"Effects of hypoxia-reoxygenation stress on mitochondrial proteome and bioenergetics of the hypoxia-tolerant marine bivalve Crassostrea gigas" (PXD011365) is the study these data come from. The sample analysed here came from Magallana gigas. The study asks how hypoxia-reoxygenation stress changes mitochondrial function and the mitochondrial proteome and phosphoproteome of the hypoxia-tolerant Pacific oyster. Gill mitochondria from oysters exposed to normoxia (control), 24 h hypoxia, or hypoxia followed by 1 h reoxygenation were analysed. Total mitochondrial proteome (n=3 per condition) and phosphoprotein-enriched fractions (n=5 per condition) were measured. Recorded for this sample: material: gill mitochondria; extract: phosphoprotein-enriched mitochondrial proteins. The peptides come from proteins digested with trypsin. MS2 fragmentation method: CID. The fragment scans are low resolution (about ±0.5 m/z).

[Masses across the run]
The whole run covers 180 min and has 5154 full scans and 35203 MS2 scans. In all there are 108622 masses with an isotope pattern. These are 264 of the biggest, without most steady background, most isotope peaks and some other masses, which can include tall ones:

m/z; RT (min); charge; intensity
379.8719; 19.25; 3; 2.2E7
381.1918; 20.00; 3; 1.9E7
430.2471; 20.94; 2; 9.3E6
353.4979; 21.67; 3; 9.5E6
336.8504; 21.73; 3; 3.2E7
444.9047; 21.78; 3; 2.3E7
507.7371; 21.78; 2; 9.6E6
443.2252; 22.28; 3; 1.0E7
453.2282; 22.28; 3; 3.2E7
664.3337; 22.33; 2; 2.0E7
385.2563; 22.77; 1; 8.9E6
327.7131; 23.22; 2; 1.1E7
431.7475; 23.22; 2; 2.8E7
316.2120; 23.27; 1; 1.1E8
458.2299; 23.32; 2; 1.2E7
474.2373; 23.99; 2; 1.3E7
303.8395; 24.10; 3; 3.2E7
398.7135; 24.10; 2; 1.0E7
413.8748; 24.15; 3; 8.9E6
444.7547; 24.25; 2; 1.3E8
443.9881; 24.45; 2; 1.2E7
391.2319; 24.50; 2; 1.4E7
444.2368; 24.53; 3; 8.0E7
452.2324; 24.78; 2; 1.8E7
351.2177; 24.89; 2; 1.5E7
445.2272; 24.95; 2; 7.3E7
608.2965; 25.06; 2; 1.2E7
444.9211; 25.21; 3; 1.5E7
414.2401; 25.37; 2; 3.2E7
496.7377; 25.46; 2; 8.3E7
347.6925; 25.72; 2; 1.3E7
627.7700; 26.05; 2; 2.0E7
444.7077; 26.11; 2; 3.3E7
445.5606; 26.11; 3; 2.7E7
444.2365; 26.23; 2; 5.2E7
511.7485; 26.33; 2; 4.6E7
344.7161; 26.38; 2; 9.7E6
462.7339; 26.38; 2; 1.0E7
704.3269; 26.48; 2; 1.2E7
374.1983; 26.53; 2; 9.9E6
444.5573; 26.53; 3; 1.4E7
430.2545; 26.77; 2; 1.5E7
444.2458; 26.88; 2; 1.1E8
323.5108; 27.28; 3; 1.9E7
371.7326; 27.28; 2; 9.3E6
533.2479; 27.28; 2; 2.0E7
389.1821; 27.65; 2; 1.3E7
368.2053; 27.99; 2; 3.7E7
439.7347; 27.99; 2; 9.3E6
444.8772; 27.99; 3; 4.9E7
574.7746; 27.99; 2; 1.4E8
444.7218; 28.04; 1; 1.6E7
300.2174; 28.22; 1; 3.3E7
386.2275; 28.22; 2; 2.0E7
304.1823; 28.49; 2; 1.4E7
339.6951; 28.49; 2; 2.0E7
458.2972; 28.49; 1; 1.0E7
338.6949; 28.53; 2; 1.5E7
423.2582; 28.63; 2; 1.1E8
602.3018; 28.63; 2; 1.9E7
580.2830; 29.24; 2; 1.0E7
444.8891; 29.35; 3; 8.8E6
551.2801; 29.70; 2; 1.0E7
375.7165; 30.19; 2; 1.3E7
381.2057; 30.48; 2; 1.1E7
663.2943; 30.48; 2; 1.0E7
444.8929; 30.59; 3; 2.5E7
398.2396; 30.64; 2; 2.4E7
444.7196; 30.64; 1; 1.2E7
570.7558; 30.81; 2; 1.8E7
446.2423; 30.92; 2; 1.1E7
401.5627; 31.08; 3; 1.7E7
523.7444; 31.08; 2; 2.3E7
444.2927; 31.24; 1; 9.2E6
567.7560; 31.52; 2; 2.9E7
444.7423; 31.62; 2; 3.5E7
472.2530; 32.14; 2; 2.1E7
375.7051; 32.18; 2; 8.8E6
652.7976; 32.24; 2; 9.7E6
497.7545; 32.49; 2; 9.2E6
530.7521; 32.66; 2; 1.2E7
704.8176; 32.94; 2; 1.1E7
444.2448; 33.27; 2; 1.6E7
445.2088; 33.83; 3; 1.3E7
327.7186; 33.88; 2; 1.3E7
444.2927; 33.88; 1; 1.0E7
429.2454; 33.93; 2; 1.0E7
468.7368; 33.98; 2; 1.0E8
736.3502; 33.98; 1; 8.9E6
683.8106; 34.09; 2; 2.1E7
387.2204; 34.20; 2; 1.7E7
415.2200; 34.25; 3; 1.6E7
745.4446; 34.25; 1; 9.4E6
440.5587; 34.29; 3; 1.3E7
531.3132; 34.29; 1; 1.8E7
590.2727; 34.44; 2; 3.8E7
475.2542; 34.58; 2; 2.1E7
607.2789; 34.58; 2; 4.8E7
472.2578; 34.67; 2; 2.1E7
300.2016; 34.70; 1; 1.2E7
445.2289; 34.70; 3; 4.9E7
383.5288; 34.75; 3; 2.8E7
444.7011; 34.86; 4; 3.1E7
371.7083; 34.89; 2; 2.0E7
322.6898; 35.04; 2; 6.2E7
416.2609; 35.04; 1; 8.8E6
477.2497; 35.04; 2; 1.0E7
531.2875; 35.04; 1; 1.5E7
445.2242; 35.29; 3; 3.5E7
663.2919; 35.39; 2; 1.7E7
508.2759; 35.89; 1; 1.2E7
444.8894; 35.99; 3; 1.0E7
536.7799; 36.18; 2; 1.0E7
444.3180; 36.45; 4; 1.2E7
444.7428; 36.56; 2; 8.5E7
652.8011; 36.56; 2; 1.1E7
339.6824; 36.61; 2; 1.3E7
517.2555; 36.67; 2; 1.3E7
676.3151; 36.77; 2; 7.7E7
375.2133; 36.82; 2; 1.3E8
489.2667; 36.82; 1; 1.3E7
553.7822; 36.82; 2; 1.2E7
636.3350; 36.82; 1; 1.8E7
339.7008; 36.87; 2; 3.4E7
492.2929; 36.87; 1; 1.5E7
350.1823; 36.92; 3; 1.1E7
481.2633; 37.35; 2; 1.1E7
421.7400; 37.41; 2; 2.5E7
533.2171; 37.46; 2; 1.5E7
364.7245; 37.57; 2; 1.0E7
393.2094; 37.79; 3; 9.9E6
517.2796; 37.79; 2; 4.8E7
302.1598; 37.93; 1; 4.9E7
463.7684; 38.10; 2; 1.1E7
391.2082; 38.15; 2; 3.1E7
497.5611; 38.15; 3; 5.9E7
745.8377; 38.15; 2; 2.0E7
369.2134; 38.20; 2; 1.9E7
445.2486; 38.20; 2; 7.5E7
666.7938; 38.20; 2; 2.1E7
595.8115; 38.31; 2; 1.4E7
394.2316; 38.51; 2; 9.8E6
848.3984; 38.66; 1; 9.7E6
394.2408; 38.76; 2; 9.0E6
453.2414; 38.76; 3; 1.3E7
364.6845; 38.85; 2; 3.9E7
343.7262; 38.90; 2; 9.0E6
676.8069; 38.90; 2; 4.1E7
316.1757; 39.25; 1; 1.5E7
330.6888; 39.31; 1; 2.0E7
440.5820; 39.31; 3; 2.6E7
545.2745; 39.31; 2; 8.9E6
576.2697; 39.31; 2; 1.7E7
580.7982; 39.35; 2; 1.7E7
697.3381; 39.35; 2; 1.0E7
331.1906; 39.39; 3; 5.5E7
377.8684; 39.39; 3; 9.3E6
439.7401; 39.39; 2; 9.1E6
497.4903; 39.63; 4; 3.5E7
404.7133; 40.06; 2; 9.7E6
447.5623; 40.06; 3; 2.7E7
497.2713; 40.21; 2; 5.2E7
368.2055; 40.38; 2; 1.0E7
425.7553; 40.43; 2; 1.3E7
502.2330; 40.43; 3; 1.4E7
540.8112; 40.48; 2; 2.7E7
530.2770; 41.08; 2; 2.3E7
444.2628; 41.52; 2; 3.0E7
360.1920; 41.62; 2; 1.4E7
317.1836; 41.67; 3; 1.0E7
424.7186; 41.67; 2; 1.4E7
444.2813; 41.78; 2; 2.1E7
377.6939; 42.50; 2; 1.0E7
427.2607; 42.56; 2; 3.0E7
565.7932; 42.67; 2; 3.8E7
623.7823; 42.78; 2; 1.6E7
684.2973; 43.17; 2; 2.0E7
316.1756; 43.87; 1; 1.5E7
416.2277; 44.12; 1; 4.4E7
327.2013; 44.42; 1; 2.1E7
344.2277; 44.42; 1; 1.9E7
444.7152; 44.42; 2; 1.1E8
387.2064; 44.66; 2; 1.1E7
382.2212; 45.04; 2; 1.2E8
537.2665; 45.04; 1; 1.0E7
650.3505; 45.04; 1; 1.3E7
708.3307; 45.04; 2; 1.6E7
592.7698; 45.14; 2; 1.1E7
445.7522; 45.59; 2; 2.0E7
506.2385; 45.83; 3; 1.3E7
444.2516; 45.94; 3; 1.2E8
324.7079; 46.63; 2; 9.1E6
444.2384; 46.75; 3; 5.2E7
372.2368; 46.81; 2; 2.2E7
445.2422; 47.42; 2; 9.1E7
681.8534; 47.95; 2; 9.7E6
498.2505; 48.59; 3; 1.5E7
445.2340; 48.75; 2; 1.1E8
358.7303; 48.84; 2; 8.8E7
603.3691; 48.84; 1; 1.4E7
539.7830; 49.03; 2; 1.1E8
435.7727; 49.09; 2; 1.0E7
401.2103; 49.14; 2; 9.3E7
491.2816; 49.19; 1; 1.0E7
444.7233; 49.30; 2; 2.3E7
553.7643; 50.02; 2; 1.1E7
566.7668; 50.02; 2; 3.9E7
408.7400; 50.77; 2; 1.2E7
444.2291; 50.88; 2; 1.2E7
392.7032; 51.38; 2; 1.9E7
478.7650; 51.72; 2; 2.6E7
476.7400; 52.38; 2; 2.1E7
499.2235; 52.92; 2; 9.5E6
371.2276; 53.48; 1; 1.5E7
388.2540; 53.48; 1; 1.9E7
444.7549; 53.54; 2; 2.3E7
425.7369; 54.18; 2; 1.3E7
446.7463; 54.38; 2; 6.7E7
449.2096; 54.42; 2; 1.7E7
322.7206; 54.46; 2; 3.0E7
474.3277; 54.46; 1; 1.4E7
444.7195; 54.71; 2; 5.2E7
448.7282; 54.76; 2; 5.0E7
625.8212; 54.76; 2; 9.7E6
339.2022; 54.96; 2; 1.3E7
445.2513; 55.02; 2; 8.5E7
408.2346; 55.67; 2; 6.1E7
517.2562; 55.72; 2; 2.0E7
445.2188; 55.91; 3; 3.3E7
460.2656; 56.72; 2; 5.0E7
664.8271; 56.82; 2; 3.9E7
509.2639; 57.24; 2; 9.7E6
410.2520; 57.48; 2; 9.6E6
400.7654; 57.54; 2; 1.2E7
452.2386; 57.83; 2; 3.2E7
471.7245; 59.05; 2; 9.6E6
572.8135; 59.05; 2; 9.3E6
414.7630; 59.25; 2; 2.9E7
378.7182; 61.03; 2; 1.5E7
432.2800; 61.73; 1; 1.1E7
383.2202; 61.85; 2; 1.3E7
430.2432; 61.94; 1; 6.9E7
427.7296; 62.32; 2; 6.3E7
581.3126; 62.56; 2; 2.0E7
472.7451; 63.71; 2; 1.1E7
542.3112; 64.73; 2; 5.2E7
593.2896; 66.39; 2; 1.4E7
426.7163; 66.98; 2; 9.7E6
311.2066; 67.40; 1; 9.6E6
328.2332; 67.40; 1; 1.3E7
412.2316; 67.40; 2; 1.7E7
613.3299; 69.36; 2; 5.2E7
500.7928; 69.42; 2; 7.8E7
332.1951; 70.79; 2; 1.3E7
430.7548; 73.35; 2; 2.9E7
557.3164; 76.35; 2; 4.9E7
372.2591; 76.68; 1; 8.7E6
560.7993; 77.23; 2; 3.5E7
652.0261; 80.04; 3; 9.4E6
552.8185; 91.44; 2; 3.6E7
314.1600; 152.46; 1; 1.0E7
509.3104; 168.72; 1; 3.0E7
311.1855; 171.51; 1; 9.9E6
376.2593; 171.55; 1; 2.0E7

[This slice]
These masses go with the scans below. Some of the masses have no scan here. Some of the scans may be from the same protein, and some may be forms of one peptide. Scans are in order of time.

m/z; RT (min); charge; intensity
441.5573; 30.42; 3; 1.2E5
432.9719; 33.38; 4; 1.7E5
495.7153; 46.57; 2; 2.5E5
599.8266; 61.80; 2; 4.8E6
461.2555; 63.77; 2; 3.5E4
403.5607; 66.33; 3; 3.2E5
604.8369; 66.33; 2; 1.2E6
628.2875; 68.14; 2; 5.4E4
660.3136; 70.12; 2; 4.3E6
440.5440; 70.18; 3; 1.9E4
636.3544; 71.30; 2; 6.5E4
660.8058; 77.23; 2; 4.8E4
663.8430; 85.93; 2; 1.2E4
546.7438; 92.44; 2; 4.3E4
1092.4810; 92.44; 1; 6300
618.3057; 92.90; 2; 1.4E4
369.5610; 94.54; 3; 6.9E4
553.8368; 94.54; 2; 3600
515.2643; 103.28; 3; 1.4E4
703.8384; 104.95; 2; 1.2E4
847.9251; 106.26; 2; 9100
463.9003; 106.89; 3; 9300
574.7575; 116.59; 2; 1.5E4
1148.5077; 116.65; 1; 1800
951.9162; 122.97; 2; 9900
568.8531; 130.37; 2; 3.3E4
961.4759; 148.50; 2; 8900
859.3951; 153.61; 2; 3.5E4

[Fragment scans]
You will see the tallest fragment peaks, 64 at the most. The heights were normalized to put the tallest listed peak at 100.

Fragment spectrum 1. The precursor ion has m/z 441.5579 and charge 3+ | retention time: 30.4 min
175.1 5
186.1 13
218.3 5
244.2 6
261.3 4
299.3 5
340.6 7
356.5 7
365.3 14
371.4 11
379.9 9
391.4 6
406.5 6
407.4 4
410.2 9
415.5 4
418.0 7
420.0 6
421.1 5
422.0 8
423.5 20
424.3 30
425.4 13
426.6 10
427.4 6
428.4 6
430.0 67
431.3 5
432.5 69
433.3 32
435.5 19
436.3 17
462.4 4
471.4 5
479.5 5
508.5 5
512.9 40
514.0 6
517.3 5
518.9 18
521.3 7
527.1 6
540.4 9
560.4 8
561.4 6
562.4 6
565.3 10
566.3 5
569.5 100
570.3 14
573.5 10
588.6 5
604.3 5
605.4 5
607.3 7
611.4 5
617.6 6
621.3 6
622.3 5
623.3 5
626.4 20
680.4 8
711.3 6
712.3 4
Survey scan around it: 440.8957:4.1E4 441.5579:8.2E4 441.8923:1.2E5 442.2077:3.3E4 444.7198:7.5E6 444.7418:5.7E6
Match: ANIKSEDEAFAK
Assignment confidence: 99%
Lower-ranked matches: none close
Source protein: Metal transporter CNNM2 (CGI_10025747, K1QX39, Magallana gigas)
Explained peaks:
b2	186.1
y2	218.3
y3	365.3
b7++	379.9
y4	436.3
y9++	512.9
y10-H2O++	560.4
y5	565.3
y5 isotope	566.3
y10++	569.5
y11++	626.4
y6	680.4

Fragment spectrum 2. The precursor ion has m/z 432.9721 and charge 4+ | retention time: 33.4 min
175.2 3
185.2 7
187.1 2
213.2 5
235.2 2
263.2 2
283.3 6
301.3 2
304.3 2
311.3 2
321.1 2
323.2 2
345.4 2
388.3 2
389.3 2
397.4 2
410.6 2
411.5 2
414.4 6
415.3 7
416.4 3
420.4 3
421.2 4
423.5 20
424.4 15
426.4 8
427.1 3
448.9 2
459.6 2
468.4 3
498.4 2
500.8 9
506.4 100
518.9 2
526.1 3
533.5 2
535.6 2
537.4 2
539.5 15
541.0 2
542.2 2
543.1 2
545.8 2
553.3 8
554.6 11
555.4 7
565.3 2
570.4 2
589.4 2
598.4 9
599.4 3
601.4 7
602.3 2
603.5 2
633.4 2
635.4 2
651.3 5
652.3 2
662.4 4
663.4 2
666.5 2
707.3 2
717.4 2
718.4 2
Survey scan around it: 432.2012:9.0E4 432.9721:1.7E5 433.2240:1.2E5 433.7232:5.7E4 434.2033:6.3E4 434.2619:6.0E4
Match: unidentified

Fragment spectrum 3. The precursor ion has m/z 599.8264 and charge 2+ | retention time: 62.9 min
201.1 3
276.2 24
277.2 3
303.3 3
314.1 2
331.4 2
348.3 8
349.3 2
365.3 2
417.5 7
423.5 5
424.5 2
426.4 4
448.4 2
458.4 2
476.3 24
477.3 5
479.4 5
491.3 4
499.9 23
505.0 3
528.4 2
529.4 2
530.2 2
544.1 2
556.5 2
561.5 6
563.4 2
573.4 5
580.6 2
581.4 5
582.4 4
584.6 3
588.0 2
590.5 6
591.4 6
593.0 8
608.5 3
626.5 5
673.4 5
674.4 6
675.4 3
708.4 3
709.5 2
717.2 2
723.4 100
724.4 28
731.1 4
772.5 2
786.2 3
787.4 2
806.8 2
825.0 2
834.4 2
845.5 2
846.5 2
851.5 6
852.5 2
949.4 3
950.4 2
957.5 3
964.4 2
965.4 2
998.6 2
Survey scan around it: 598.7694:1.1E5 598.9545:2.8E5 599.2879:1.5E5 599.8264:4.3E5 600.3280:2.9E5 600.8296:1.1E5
Match: SLFQPPPTSPK
Assignment confidence: 99%
Lower-ranked matches: none close
Source protein: a variant or close relative of Uncharacterized protein (CGI_10010434, K1QE43, Magallana gigas)
Explained peaks:
b2	201.1
b3	348.3
b4	476.3
b4 isotope	477.3
y9++	499.9
b5	573.4
y6	626.5
y7	723.4
y7 isotope	724.4
y9	998.6

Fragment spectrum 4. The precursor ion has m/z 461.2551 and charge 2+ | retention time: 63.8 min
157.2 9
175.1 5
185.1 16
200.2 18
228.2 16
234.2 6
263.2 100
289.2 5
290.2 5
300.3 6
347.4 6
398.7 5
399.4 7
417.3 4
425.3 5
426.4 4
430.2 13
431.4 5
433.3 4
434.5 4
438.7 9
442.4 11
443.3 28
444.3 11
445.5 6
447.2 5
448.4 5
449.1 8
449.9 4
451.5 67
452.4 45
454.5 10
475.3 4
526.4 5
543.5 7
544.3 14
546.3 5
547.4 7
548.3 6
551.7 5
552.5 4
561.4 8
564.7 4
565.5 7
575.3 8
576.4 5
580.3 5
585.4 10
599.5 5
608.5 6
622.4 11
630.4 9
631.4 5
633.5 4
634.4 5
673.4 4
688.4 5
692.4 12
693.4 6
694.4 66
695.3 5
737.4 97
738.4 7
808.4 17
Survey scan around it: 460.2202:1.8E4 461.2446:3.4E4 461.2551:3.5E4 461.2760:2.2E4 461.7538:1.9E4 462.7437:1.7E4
Match: LADFQLSK
Assignment confidence: 95%
Lower-ranked matches: none close
Source protein: Band 7 domain-containing protein (A0A8W8KEJ0, Magallana gigas)
Explained peaks:
a2	157.2
b2	185.1
y2	234.2
b3	300.3
b4	447.2
y4	475.3
b5	575.3
y5	622.4
b6	688.4
y6	737.4
y6 isotope	738.4
y7	808.4

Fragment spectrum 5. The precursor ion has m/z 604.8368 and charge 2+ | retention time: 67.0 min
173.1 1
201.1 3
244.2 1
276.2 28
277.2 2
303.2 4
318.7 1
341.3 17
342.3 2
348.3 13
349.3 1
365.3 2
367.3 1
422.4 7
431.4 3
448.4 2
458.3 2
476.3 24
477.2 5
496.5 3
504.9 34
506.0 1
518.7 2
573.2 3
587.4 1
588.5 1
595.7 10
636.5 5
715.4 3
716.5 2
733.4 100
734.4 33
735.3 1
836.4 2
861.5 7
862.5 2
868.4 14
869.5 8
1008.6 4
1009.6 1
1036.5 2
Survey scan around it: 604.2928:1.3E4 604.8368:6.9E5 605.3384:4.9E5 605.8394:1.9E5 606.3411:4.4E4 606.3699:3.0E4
Match: SLFQPPPTPPK
Assignment confidence: 99%
Lower-ranked matches: none close
Source protein: Uncharacterized protein (CGI_10010434, K1QE43, Magallana gigas)
Explained peaks:
b2	201.1
y2	244.2
y3	341.3
b3	348.3
y8-H2O++	422.4
y8++	431.4
b4-H2O	458.3
b4	476.3
b4 isotope	477.2
y9++	504.9
b5	573.2
p-H2O++	595.7
y6	636.5
y7-H2O	715.4
y7	733.4
y7 isotope	734.4
y8	861.5
y8 isotope	862.5
b8	868.4
b8 isotope	869.5
y9	1008.6
y9 isotope	1009.6

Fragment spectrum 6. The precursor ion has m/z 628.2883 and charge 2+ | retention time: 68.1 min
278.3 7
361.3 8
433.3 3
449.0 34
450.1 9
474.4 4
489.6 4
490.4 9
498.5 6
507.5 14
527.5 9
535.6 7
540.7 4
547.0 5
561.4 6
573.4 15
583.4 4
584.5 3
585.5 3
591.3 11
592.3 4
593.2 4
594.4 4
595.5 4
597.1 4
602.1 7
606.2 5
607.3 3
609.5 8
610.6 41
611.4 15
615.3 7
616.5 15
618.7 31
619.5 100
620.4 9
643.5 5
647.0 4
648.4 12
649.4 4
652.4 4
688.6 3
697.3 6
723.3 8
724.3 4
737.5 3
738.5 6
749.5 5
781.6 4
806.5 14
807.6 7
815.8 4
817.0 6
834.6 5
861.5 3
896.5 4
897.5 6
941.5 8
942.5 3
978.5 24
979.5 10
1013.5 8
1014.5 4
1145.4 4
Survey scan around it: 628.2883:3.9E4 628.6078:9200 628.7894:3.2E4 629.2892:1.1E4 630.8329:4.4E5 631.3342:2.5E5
Match: YNGDGTSSLWR
Assignment confidence: 99%
Lower-ranked matches: none close
Source protein: Sorting nexin-4 (CGI_10013637, K1QVP1, Magallana gigas)
Explained peaks:
b2	278.3
y2	361.3
b4-NH3	433.3
y3	474.4
y4	561.4
b6-NH3	591.3
b6-NH3 isotope	592.3
p-H2O++	619.5
y5	648.4
y5 isotope	649.4
y6	749.5
y7	806.5
y7 isotope	807.6
y9	978.5
y9 isotope	979.5

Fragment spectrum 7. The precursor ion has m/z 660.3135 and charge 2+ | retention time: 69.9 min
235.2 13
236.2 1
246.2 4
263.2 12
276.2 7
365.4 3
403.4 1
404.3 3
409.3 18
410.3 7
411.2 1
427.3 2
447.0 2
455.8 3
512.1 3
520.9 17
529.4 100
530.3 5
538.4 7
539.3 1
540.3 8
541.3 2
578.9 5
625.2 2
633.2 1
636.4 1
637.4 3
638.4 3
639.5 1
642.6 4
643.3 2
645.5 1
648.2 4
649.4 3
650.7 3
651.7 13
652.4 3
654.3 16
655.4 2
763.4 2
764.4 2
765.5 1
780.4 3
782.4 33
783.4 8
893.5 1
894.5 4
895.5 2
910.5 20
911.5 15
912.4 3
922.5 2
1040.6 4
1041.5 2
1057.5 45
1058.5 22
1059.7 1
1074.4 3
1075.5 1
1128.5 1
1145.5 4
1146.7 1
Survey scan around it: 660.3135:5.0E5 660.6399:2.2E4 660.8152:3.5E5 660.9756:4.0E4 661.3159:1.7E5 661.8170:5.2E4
Match: YVFQQNMYAR
Assignment confidence: 99%
Lower-ranked matches: none close
Source protein: Uncharacterized protein (CGI_10010434, K1QE43, Magallana gigas)
Explained peaks:
a2	235.2
y2	246.2
b2	263.2
y3	409.3
b3	410.3
b3 isotope	411.2
y7++	455.8
y8++	529.4
b4	538.4
b4 isotope	539.3
y4	540.3
y4 isotope	541.3
y9++	578.9
y5-NH3	637.4
y5	654.3
y5 isotope	655.4
b6-NH3	763.4
b6	780.4
y6	782.4
y6 isotope	783.4
b7-NH3	894.5
b7-NH3 isotope	895.5
y7	910.5
b7	911.5
b7 isotope	912.4
y8-NH3	1040.6
y8-NH3 isotope	1041.5
y8	1057.5
y8 isotope	1058.5
b8	1074.4
b8 isotope	1075.5
b9	1145.5
b9 isotope	1146.7

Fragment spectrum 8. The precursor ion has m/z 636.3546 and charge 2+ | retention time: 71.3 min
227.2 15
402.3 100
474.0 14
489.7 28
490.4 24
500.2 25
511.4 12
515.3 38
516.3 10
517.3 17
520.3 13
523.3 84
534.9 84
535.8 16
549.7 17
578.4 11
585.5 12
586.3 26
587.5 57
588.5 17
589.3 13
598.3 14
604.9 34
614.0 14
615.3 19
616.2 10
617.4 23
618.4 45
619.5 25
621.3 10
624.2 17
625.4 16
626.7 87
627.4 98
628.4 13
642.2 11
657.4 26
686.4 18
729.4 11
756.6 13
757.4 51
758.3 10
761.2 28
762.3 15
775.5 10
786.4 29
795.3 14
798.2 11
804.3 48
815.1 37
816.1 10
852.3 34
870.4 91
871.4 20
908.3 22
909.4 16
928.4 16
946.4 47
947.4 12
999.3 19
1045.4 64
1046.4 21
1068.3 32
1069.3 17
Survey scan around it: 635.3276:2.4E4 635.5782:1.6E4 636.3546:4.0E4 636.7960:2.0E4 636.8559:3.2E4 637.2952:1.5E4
Match: IIVC(+57.02)EAALPGTK
Assignment confidence: 99%
Lower-ranked matches: none close
Source protein: non-specific serine/threonine protein kinase (CGI_10021998, K1RH95, Magallana gigas)
Explained peaks:
b2	227.2
y4	402.3
y5	515.3
y5 isotope	516.3
y10++	523.3
y6	586.3
b5	615.3
b5 isotope	616.2
p-H2O++	627.4
y7	657.4
b6	686.4
a7	729.4
b7	757.4
b7 isotope	758.3
y8	786.4
b8	870.4
b8 isotope	871.4
y9	946.4
y9 isotope	947.4
y10	1045.4
y10 isotope	1046.4

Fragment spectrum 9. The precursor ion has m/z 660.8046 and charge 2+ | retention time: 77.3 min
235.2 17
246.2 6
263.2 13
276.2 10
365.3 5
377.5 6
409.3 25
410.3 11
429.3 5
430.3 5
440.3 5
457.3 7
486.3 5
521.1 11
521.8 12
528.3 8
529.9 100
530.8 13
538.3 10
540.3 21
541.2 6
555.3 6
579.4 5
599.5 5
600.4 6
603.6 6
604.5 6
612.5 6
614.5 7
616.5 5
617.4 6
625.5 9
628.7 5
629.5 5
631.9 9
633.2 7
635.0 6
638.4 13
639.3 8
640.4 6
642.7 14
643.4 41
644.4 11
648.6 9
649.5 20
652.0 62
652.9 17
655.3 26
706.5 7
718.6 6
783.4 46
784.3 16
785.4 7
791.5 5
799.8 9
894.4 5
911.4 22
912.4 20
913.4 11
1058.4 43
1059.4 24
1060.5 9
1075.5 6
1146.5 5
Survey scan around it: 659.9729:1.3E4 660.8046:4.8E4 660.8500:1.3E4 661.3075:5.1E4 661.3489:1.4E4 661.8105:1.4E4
Compared with scan 7, this peptide measures about 0.98 Da heavier. The peaks in common include that scan's b2, b3, b4, y2, y3, y4, y8++ and y9++.
Match: YVFQQN(+0.98)MYAR
Assignment confidence: 98%
Lower-ranked matches: none close
Source protein: Uncharacterized protein (CGI_10010434, K1QE43, Magallana gigas)
Explained peaks:
a2	235.2
y2	246.2
b2	263.2
y3	409.3
b3	410.3
y8++	529.9
b4	538.3
y4	540.3
y4 isotope	541.2
y9++	579.4
p-H2O++	652.0
y5	655.3
y6	783.4
y6 isotope	784.3
y7	911.4
b7	912.4
b7 isotope	913.4
y8	1058.4
y8 isotope	1059.4
b8	1075.5
b9	1146.5

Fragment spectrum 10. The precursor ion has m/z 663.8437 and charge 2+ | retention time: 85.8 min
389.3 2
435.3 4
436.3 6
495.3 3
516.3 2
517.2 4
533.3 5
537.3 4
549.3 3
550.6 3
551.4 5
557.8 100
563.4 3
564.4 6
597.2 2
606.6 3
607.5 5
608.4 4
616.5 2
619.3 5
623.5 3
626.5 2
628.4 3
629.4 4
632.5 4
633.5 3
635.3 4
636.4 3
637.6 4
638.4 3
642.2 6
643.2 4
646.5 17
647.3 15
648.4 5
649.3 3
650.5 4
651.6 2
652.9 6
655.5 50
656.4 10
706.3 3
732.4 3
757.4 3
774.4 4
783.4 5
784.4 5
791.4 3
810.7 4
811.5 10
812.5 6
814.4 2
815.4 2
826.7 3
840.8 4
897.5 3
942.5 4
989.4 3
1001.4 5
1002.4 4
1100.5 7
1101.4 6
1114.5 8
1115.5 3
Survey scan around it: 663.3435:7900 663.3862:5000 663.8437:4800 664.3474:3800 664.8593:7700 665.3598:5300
Match: unidentified

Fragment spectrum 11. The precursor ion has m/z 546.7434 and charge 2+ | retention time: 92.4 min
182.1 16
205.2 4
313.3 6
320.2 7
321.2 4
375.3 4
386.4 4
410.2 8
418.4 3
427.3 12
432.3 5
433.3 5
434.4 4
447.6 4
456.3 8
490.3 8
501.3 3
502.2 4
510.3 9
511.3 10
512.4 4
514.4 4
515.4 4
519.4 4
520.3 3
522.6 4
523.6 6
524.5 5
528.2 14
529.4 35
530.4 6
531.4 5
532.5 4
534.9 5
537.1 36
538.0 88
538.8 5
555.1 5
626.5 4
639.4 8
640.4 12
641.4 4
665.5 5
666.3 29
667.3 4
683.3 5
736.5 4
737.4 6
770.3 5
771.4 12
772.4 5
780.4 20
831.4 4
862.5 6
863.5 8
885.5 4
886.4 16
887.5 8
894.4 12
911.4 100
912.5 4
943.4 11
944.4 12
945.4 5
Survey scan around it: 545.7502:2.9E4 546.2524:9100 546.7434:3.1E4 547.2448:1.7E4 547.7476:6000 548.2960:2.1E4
Against scan 7, this peptide measures about 227.14 Da lighter. Recurring here: scan 7's b3, b6 and b7. Shifted by that mass: scan 7's y3 to 182.1 (y1 here), y4 to 313.3 (y2 here), y5 to 427.3 (y3 here), y7 to 683.3 (y5 here).
Match: YVFQQNMY
Assignment confidence: 99%
Lower-ranked matches: none close
Source protein: Uncharacterized protein (CGI_10010434, K1QE43, Magallana gigas)
Explained peaks:
y1	182.1
y2	313.3
b3	410.2
y3	427.3
a4	510.3
p-H2O++	538.0
b5	666.3
b5 isotope	667.3
y5	683.3
b6	780.4
b7-NH3	894.4
b7	911.4

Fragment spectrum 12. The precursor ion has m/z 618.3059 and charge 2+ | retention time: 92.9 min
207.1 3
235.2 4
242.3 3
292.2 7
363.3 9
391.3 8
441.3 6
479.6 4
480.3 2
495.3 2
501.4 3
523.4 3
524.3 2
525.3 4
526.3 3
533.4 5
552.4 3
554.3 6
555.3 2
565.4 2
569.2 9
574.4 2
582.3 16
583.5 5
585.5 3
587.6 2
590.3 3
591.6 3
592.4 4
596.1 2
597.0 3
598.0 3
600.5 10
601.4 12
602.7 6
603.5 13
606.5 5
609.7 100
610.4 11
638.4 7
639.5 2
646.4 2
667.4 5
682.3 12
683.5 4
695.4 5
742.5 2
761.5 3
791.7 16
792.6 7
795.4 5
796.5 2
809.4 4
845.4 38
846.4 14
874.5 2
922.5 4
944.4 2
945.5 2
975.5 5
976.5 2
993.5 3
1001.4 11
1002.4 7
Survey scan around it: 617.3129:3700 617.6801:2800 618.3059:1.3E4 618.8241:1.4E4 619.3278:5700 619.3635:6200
Match: AYGVYLQDLGH
Assignment confidence: 99%
Lower-ranked matches: none close
Source protein: Thioredoxin peroxidase (CGI_10024227, K1QLH0, Magallana gigas)
Explained peaks:
a2	207.1
b2	235.2
b3	292.2
a4	363.3
b4	391.3
y4	441.3
b5	554.3
b5 isotope	555.3
y5	569.2
p-H2O++	609.7
b6	667.4
y6	682.3
y6 isotope	683.5
b7	795.4
b7 isotope	796.5
y7	845.4
y7 isotope	846.4
y8	944.4
y9	1001.4
y9 isotope	1002.4

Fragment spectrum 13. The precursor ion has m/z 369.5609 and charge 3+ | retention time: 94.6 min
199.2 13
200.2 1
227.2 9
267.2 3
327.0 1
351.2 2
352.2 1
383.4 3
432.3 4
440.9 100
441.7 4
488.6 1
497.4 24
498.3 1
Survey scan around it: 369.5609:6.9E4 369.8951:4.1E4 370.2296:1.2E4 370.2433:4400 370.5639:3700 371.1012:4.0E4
Match: LLDLNHIIR
Assignment confidence: 99%
Lower-ranked matches: none close
Source protein: Amine oxidase (A0A8W8I352, Magallana gigas)
Explained peaks:
a2	199.2
b2	227.2
y7++	440.9
y8++	497.4

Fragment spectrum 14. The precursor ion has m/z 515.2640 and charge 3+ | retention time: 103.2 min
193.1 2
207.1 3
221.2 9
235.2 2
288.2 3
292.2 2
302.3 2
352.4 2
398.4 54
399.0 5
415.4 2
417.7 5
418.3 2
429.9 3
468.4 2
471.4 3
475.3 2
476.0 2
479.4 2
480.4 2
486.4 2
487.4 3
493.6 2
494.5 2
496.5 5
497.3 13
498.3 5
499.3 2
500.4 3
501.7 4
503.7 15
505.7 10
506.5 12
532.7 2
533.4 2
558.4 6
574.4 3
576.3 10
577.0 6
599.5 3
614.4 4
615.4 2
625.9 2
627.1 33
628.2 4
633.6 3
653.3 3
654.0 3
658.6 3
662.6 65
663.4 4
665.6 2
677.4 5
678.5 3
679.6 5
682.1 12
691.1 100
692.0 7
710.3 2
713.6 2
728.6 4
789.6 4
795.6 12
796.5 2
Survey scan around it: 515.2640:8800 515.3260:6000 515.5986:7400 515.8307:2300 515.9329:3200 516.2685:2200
Match: YGATSDDLFWLKK
Assignment confidence: 99%
Lower-ranked matches: none close
Source protein: thioredoxin-disulfide reductase (NADPH) (A0A8W8JQA9, Magallana gigas)
Explained peaks:
a2	193.1
b2	221.2
b3	292.2
y4	574.4
y9++	576.3
y10++	627.1
y11++	662.6
y12-H2O++	682.1
y12++	691.1
b7	710.3

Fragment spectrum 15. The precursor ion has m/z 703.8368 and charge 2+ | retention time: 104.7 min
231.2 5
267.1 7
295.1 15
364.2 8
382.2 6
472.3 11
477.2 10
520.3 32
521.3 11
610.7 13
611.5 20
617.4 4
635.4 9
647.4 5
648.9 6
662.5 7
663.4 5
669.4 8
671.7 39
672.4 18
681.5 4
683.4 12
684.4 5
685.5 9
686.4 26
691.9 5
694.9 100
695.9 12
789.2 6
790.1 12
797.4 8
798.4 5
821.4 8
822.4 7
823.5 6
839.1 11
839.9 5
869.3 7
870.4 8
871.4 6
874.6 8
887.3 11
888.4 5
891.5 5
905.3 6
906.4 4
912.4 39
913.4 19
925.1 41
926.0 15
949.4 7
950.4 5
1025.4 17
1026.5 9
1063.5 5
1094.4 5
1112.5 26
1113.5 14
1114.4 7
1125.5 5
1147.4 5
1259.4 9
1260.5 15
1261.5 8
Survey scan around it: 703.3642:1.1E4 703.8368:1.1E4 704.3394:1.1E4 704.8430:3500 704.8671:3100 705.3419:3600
Match: M(+15.99)FSLN(+0.98)NYPYIK
Assignment confidence: 75%
Lower-ranked matches: M(+15.99)FSLNN(+0.98)YPYIK, probability 20%
Source protein: Uncharacterized protein (CGI_10010434, K1QE43, Magallana gigas)
Explained peaks (best match):
a2	267.1
b2	295.1
b3-H2O	364.2
b3	382.2
b4-H2O	477.2
y4	520.3
y4 isotope	521.3
y5	683.4
y5 isotope	684.4
p-H2O++	694.9
y6	797.4
y6 isotope	798.4
b7-H2O	869.3
b7-NH3	870.4
b7-NH3 isotope	871.4
b7	887.3
b7 isotope	888.4
y7	912.4
y7 isotope	913.4
y8	1025.4
y8 isotope	1026.5
y9-H2O	1094.4
y9	1112.5
y9 isotope	1113.5
b9	1147.4
b10	1260.5
b10 isotope	1261.5

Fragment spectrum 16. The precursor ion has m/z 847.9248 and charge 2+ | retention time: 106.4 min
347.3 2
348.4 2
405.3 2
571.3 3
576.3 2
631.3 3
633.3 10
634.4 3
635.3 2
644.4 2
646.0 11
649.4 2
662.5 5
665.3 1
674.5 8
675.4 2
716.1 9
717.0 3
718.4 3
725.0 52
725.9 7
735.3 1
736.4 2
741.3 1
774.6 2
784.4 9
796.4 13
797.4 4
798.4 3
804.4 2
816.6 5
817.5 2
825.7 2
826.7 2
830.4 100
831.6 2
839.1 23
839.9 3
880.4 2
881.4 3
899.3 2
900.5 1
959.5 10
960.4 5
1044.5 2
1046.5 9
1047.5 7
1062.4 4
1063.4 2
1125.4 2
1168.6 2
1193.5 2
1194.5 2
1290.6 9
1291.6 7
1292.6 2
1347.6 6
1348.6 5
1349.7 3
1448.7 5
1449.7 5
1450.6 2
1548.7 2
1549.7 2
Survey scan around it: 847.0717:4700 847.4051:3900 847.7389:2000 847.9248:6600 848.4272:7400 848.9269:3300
Match: FVTGPFSYYGTQSLK
Assignment confidence: 99%
Lower-ranked matches: none close
Source protein: Metal transporter CNNM2 (CGI_10025747, K1QX39, Magallana gigas)
Explained peaks:
y5	576.3
b6-H2O	631.3
y6	633.3
y6 isotope	634.4
y11++	646.0
b6	649.4
y12++	674.5
y13-H2O++	716.1
b7-H2O	718.4
y13++	725.0
y14++	774.6
y7	796.4
y7 isotope	797.4
p-H2O++	839.1
b8-H2O	881.4
b8	899.3
y8	959.5
y8 isotope	960.4
b9-H2O	1044.5
y9	1046.5
y9 isotope	1047.5
b9	1062.4
b9 isotope	1063.4
y11	1290.6
y11 isotope	1291.6
y12	1347.6
b12	1348.6
b12 isotope	1349.7
y13	1448.7
y13 isotope	1449.7
b14	1548.7
b14 isotope	1549.7

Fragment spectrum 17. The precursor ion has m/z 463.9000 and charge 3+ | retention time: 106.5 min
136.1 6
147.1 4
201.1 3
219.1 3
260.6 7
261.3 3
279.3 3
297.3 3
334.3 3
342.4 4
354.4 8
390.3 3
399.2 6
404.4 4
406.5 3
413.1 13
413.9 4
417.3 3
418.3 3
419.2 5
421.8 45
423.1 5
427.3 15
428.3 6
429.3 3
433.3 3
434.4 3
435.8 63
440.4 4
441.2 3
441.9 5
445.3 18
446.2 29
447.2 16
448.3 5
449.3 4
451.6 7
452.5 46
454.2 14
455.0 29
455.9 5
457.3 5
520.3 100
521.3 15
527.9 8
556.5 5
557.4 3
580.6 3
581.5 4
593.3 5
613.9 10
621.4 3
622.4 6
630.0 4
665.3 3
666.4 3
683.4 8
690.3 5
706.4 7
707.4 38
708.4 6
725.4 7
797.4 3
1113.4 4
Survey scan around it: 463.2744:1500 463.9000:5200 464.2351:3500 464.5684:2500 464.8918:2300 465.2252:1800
Match: MFSLNNYPYIK
Assignment confidence: 99%
Lower-ranked matches: none close
Source protein: Uncharacterized protein (CGI_10010434, K1QE43, Magallana gigas)
Explained peaks:
imm Y	136.1
y1	147.1
b2	279.3
b5++	297.3
y5++	342.4
b6++	354.4
y6++	399.2
b7++	435.8
y4	520.3
y4 isotope	521.3
y9++	556.5
b5	593.3
b10++	622.4
y10++	630.0
y5	683.4
b6	707.4
b6 isotope	708.4
y6	797.4

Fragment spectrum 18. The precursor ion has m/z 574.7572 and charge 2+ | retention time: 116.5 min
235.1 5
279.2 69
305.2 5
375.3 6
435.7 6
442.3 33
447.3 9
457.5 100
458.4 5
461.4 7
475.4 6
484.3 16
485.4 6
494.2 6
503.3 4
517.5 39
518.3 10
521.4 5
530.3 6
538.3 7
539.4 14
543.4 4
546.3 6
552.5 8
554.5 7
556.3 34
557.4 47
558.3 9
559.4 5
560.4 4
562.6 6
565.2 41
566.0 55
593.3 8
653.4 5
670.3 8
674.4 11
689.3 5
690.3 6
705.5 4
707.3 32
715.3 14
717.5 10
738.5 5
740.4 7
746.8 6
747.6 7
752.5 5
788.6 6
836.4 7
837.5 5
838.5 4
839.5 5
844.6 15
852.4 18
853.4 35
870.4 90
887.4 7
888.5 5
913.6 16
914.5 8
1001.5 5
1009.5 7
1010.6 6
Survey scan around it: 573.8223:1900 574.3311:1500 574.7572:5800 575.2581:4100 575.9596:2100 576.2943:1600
Compared with scan 17, this peptide measures about 241.18 Da lighter. Shared peaks include that scan's b5 and b6. Moved by the same mass: that scan's y5 to 442.3 (y3 here), y6 to 556.3 (y4 here).
Match: MFSLNNYPY
Assignment confidence: 99%
Lower-ranked matches: none close
Source protein: Uncharacterized protein (CGI_10010434, K1QE43, Magallana gigas)
Explained peaks:
y2 or b2	279.2
y3	442.3
y4	556.3
p-H2O++	566.0
b5	593.3
y5-NH3	653.4
y5	670.3
b6-H2O	689.3
b6-NH3	690.3
b6	707.3
b7-H2O or y7-H2O	852.4
b7-NH3 or y7-NH3	853.4
y7	870.4

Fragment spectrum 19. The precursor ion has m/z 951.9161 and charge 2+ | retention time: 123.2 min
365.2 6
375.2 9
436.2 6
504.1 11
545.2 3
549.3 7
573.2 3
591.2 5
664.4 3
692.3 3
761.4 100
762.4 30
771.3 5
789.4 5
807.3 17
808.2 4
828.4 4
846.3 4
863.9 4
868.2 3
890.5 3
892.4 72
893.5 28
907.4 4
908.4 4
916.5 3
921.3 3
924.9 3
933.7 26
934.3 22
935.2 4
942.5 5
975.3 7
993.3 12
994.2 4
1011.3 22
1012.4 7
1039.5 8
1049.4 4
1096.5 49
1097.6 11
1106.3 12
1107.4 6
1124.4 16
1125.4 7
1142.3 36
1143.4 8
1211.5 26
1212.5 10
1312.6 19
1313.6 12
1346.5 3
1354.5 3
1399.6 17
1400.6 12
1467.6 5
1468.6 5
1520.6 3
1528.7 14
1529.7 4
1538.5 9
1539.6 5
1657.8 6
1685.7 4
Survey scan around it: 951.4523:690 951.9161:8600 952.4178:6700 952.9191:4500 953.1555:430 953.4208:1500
Match: C(+71.04)AEESTDGFMPDLAFAK
Assignment confidence: 70%
Lower-ranked matches: none of these, probability 30%
Source protein: Uncharacterized protein (CGI_10010434, K1QE43, Magallana gigas), if the peptide is right
Explained peaks:
y3	365.2
b3	375.2
y4	436.2
b4	504.1
y5	549.3
b5-H2O	573.2
b5	591.2
y6	664.4
b6	692.3
y7	761.4
y7 isotope	762.4
b7-H2O	789.4
b7	807.3
b7 isotope	808.2
b8-H2O	846.3
y8	892.4
y8 isotope	893.5
b9-H2O	993.3
b9-H2O isotope	994.2
b9	1011.3
b9 isotope	1012.4
y9	1039.5
y10	1096.5
y10 isotope	1097.6
b10-H2O	1124.4
b10-H2O isotope	1125.4
b10	1142.3
b10 isotope	1143.4
y11	1211.5
y11 isotope	1212.5
y12	1312.6
y12 isotope	1313.6
b12	1354.5
y13	1399.6
y13 isotope	1400.6
b13	1467.6
b13 isotope	1468.6
b14-H2O	1520.6
y14	1528.7
y14 isotope	1529.7
b14	1538.5
b14 isotope	1539.6
y15	1657.8
b15	1685.7

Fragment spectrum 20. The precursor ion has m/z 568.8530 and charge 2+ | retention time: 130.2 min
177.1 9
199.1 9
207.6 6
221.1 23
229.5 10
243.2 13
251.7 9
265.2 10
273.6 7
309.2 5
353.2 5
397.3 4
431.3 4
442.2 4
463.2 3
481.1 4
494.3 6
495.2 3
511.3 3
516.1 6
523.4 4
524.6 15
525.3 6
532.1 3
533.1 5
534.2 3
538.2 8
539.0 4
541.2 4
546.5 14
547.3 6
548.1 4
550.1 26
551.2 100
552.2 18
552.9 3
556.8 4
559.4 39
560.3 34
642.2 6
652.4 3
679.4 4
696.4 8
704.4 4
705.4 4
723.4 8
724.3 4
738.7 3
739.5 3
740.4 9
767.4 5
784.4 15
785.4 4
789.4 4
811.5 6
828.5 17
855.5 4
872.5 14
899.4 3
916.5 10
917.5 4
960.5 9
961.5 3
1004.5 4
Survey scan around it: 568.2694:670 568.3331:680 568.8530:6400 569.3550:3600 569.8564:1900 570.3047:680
Match: unidentified

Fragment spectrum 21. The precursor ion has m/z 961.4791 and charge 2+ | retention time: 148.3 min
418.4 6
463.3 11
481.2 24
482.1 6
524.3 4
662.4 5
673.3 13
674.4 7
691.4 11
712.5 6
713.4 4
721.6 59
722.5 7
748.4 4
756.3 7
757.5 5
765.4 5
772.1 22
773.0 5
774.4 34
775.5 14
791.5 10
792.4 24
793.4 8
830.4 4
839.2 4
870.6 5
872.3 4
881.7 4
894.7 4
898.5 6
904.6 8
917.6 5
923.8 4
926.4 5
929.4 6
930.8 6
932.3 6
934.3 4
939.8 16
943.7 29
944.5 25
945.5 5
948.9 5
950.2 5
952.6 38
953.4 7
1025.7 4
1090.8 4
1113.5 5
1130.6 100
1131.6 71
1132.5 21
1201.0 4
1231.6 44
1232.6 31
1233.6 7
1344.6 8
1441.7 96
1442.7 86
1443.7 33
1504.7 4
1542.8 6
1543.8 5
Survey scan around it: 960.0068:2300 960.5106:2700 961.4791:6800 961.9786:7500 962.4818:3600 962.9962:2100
Match: YSETPITPELEMLAAEK
Assignment confidence: 99%
Lower-ranked matches: none close
Source protein: F-box domain-containing protein (A0A8W8IZD7, Magallana gigas)
Explained peaks:
y4	418.4
b4-H2O	463.3
b4	481.2
b4 isotope	482.1
y6	662.4
b6-H2O	673.3
b6-H2O isotope	674.4
b6	691.4
y13++	721.6
y14++	772.1
b7-H2O	774.4
b7-H2O isotope	775.5
y7	791.5
b7	792.4
b7 isotope	793.4
y8	904.6
p-H2O++	952.6
y10	1130.6
y11	1231.6
y11 isotope	1232.6
y12	1344.6
y13	1441.7
y13 isotope	1442.7
b13	1504.7
y14	1542.8
y14 isotope	1543.8

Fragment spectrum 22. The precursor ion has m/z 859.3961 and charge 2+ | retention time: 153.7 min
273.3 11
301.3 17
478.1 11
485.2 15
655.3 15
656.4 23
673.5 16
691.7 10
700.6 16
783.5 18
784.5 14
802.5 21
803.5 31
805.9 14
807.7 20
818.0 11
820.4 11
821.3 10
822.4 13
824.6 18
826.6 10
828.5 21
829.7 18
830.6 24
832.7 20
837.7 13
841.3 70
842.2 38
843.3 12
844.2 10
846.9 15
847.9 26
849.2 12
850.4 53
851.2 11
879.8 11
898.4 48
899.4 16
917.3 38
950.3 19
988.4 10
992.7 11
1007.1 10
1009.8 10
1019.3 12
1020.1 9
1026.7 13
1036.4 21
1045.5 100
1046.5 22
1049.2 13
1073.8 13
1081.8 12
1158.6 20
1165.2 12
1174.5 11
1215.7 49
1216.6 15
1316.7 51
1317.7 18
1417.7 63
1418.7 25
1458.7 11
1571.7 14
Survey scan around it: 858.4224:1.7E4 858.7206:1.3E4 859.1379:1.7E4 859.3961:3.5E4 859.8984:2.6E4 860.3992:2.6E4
Match: NWTTGLFDC(+57.02)FTDIK
Assignment confidence: 99%
Lower-ranked matches: none close
Source protein: Kinesin-like protein (CGI_10025300, K1QVV2, Magallana gigas)
Explained peaks:
a2	273.3
b2	301.3
b4-H2O	485.2
b6-H2O	655.3
b6-NH3	656.4
b6	673.5
y6	783.5
b7-H2O or y13++	802.5
b7	820.4
p-H2O++	850.4
y7	898.4
y7 isotope	899.4
y8	1045.5
y8 isotope	1046.5
y9	1158.6
y10	1215.7
y10 isotope	1216.6
y11	1316.7
y11 isotope	1317.7
y12	1417.7
y12 isotope	1418.7
b12	1458.7
b13	1571.7

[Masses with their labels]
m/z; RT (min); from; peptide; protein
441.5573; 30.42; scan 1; ANIKSEDEAFAK; Metal transporter CNNM2 (K1QX39)
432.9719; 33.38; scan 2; unknown; -
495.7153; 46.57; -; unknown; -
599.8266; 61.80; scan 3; SLFQPPPTSPK; a variant or close relative of Uncharacterized protein (K1QE43)
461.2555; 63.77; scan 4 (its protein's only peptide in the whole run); LADFQLSK; Band 7 domain-containing protein (A0A8W8KEJ0) (rests on one peptide)
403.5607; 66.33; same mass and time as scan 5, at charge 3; SLFQPPPTPPK; Uncharacterized protein (K1QE43)
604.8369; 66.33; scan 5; SLFQPPPTPPK; Uncharacterized protein (K1QE43)
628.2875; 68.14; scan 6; YNGDGTSSLWR; Sorting nexin-4 (K1QVP1)
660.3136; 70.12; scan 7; YVFQQNMYAR; Uncharacterized protein (K1QE43)
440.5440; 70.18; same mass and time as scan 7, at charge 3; YVFQQNMYAR; Uncharacterized protein (K1QE43)
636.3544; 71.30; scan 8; IIVC(+57.02)EAALPGTK; non-specific serine/threonine protein kinase (K1RH95)
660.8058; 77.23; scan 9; YVFQQN(+0.98)MYAR; Uncharacterized protein (K1QE43)
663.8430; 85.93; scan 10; unknown; -
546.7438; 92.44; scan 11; YVFQQNMY; Uncharacterized protein (K1QE43)
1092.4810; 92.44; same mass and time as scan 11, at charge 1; YVFQQNMY; Uncharacterized protein (K1QE43)
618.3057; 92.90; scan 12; AYGVYLQDLGH; Thioredoxin peroxidase (K1QLH0)
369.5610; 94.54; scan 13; LLDLNHIIR; Amine oxidase (A0A8W8I352)
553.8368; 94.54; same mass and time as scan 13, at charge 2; LLDLNHIIR; Amine oxidase (A0A8W8I352)
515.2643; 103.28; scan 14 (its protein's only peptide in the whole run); YGATSDDLFWLKK; thioredoxin-disulfide reductase (NADPH) (A0A8W8JQA9) (rests on one peptide)
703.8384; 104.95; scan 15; M(+15.99)FSLN(+0.98)NYPYIK (site uncertain); Uncharacterized protein (K1QE43)
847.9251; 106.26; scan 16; FVTGPFSYYGTQSLK; Metal transporter CNNM2 (K1QX39)
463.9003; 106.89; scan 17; MFSLNNYPYIK; Uncharacterized protein (K1QE43)
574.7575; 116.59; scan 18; MFSLNNYPY; Uncharacterized protein (K1QE43)
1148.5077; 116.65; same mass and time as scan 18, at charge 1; MFSLNNYPY; Uncharacterized protein (K1QE43)
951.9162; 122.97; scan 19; C(+71.04)AEESTDGFMPDLAFAK (uncertain); Uncharacterized protein (K1QE43), if the peptide is right
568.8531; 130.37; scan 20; unknown; -
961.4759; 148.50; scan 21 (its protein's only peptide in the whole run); YSETPITPELEMLAAEK; F-box domain-containing protein (A0A8W8IZD7) (rests on one peptide)
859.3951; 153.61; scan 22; NWTTGLFDC(+57.02)FTDIK; Kinesin-like protein (K1QVV2)

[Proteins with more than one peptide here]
- Scans 1 and 16: 2 peptides of Metal transporter CNNM2 (CGI_10025747, K1QX39, Magallana gigas). These scans cover residues 876-890 and 946-957 of its 1096 residues.
- Scans 3, 5, 7, 9, 11, 15, 17 and 18: 6 peptides of Uncharacterized protein (CGI_10010434, K1QE43, Magallana gigas) or of its close relatives. Scan 19 may belong here too.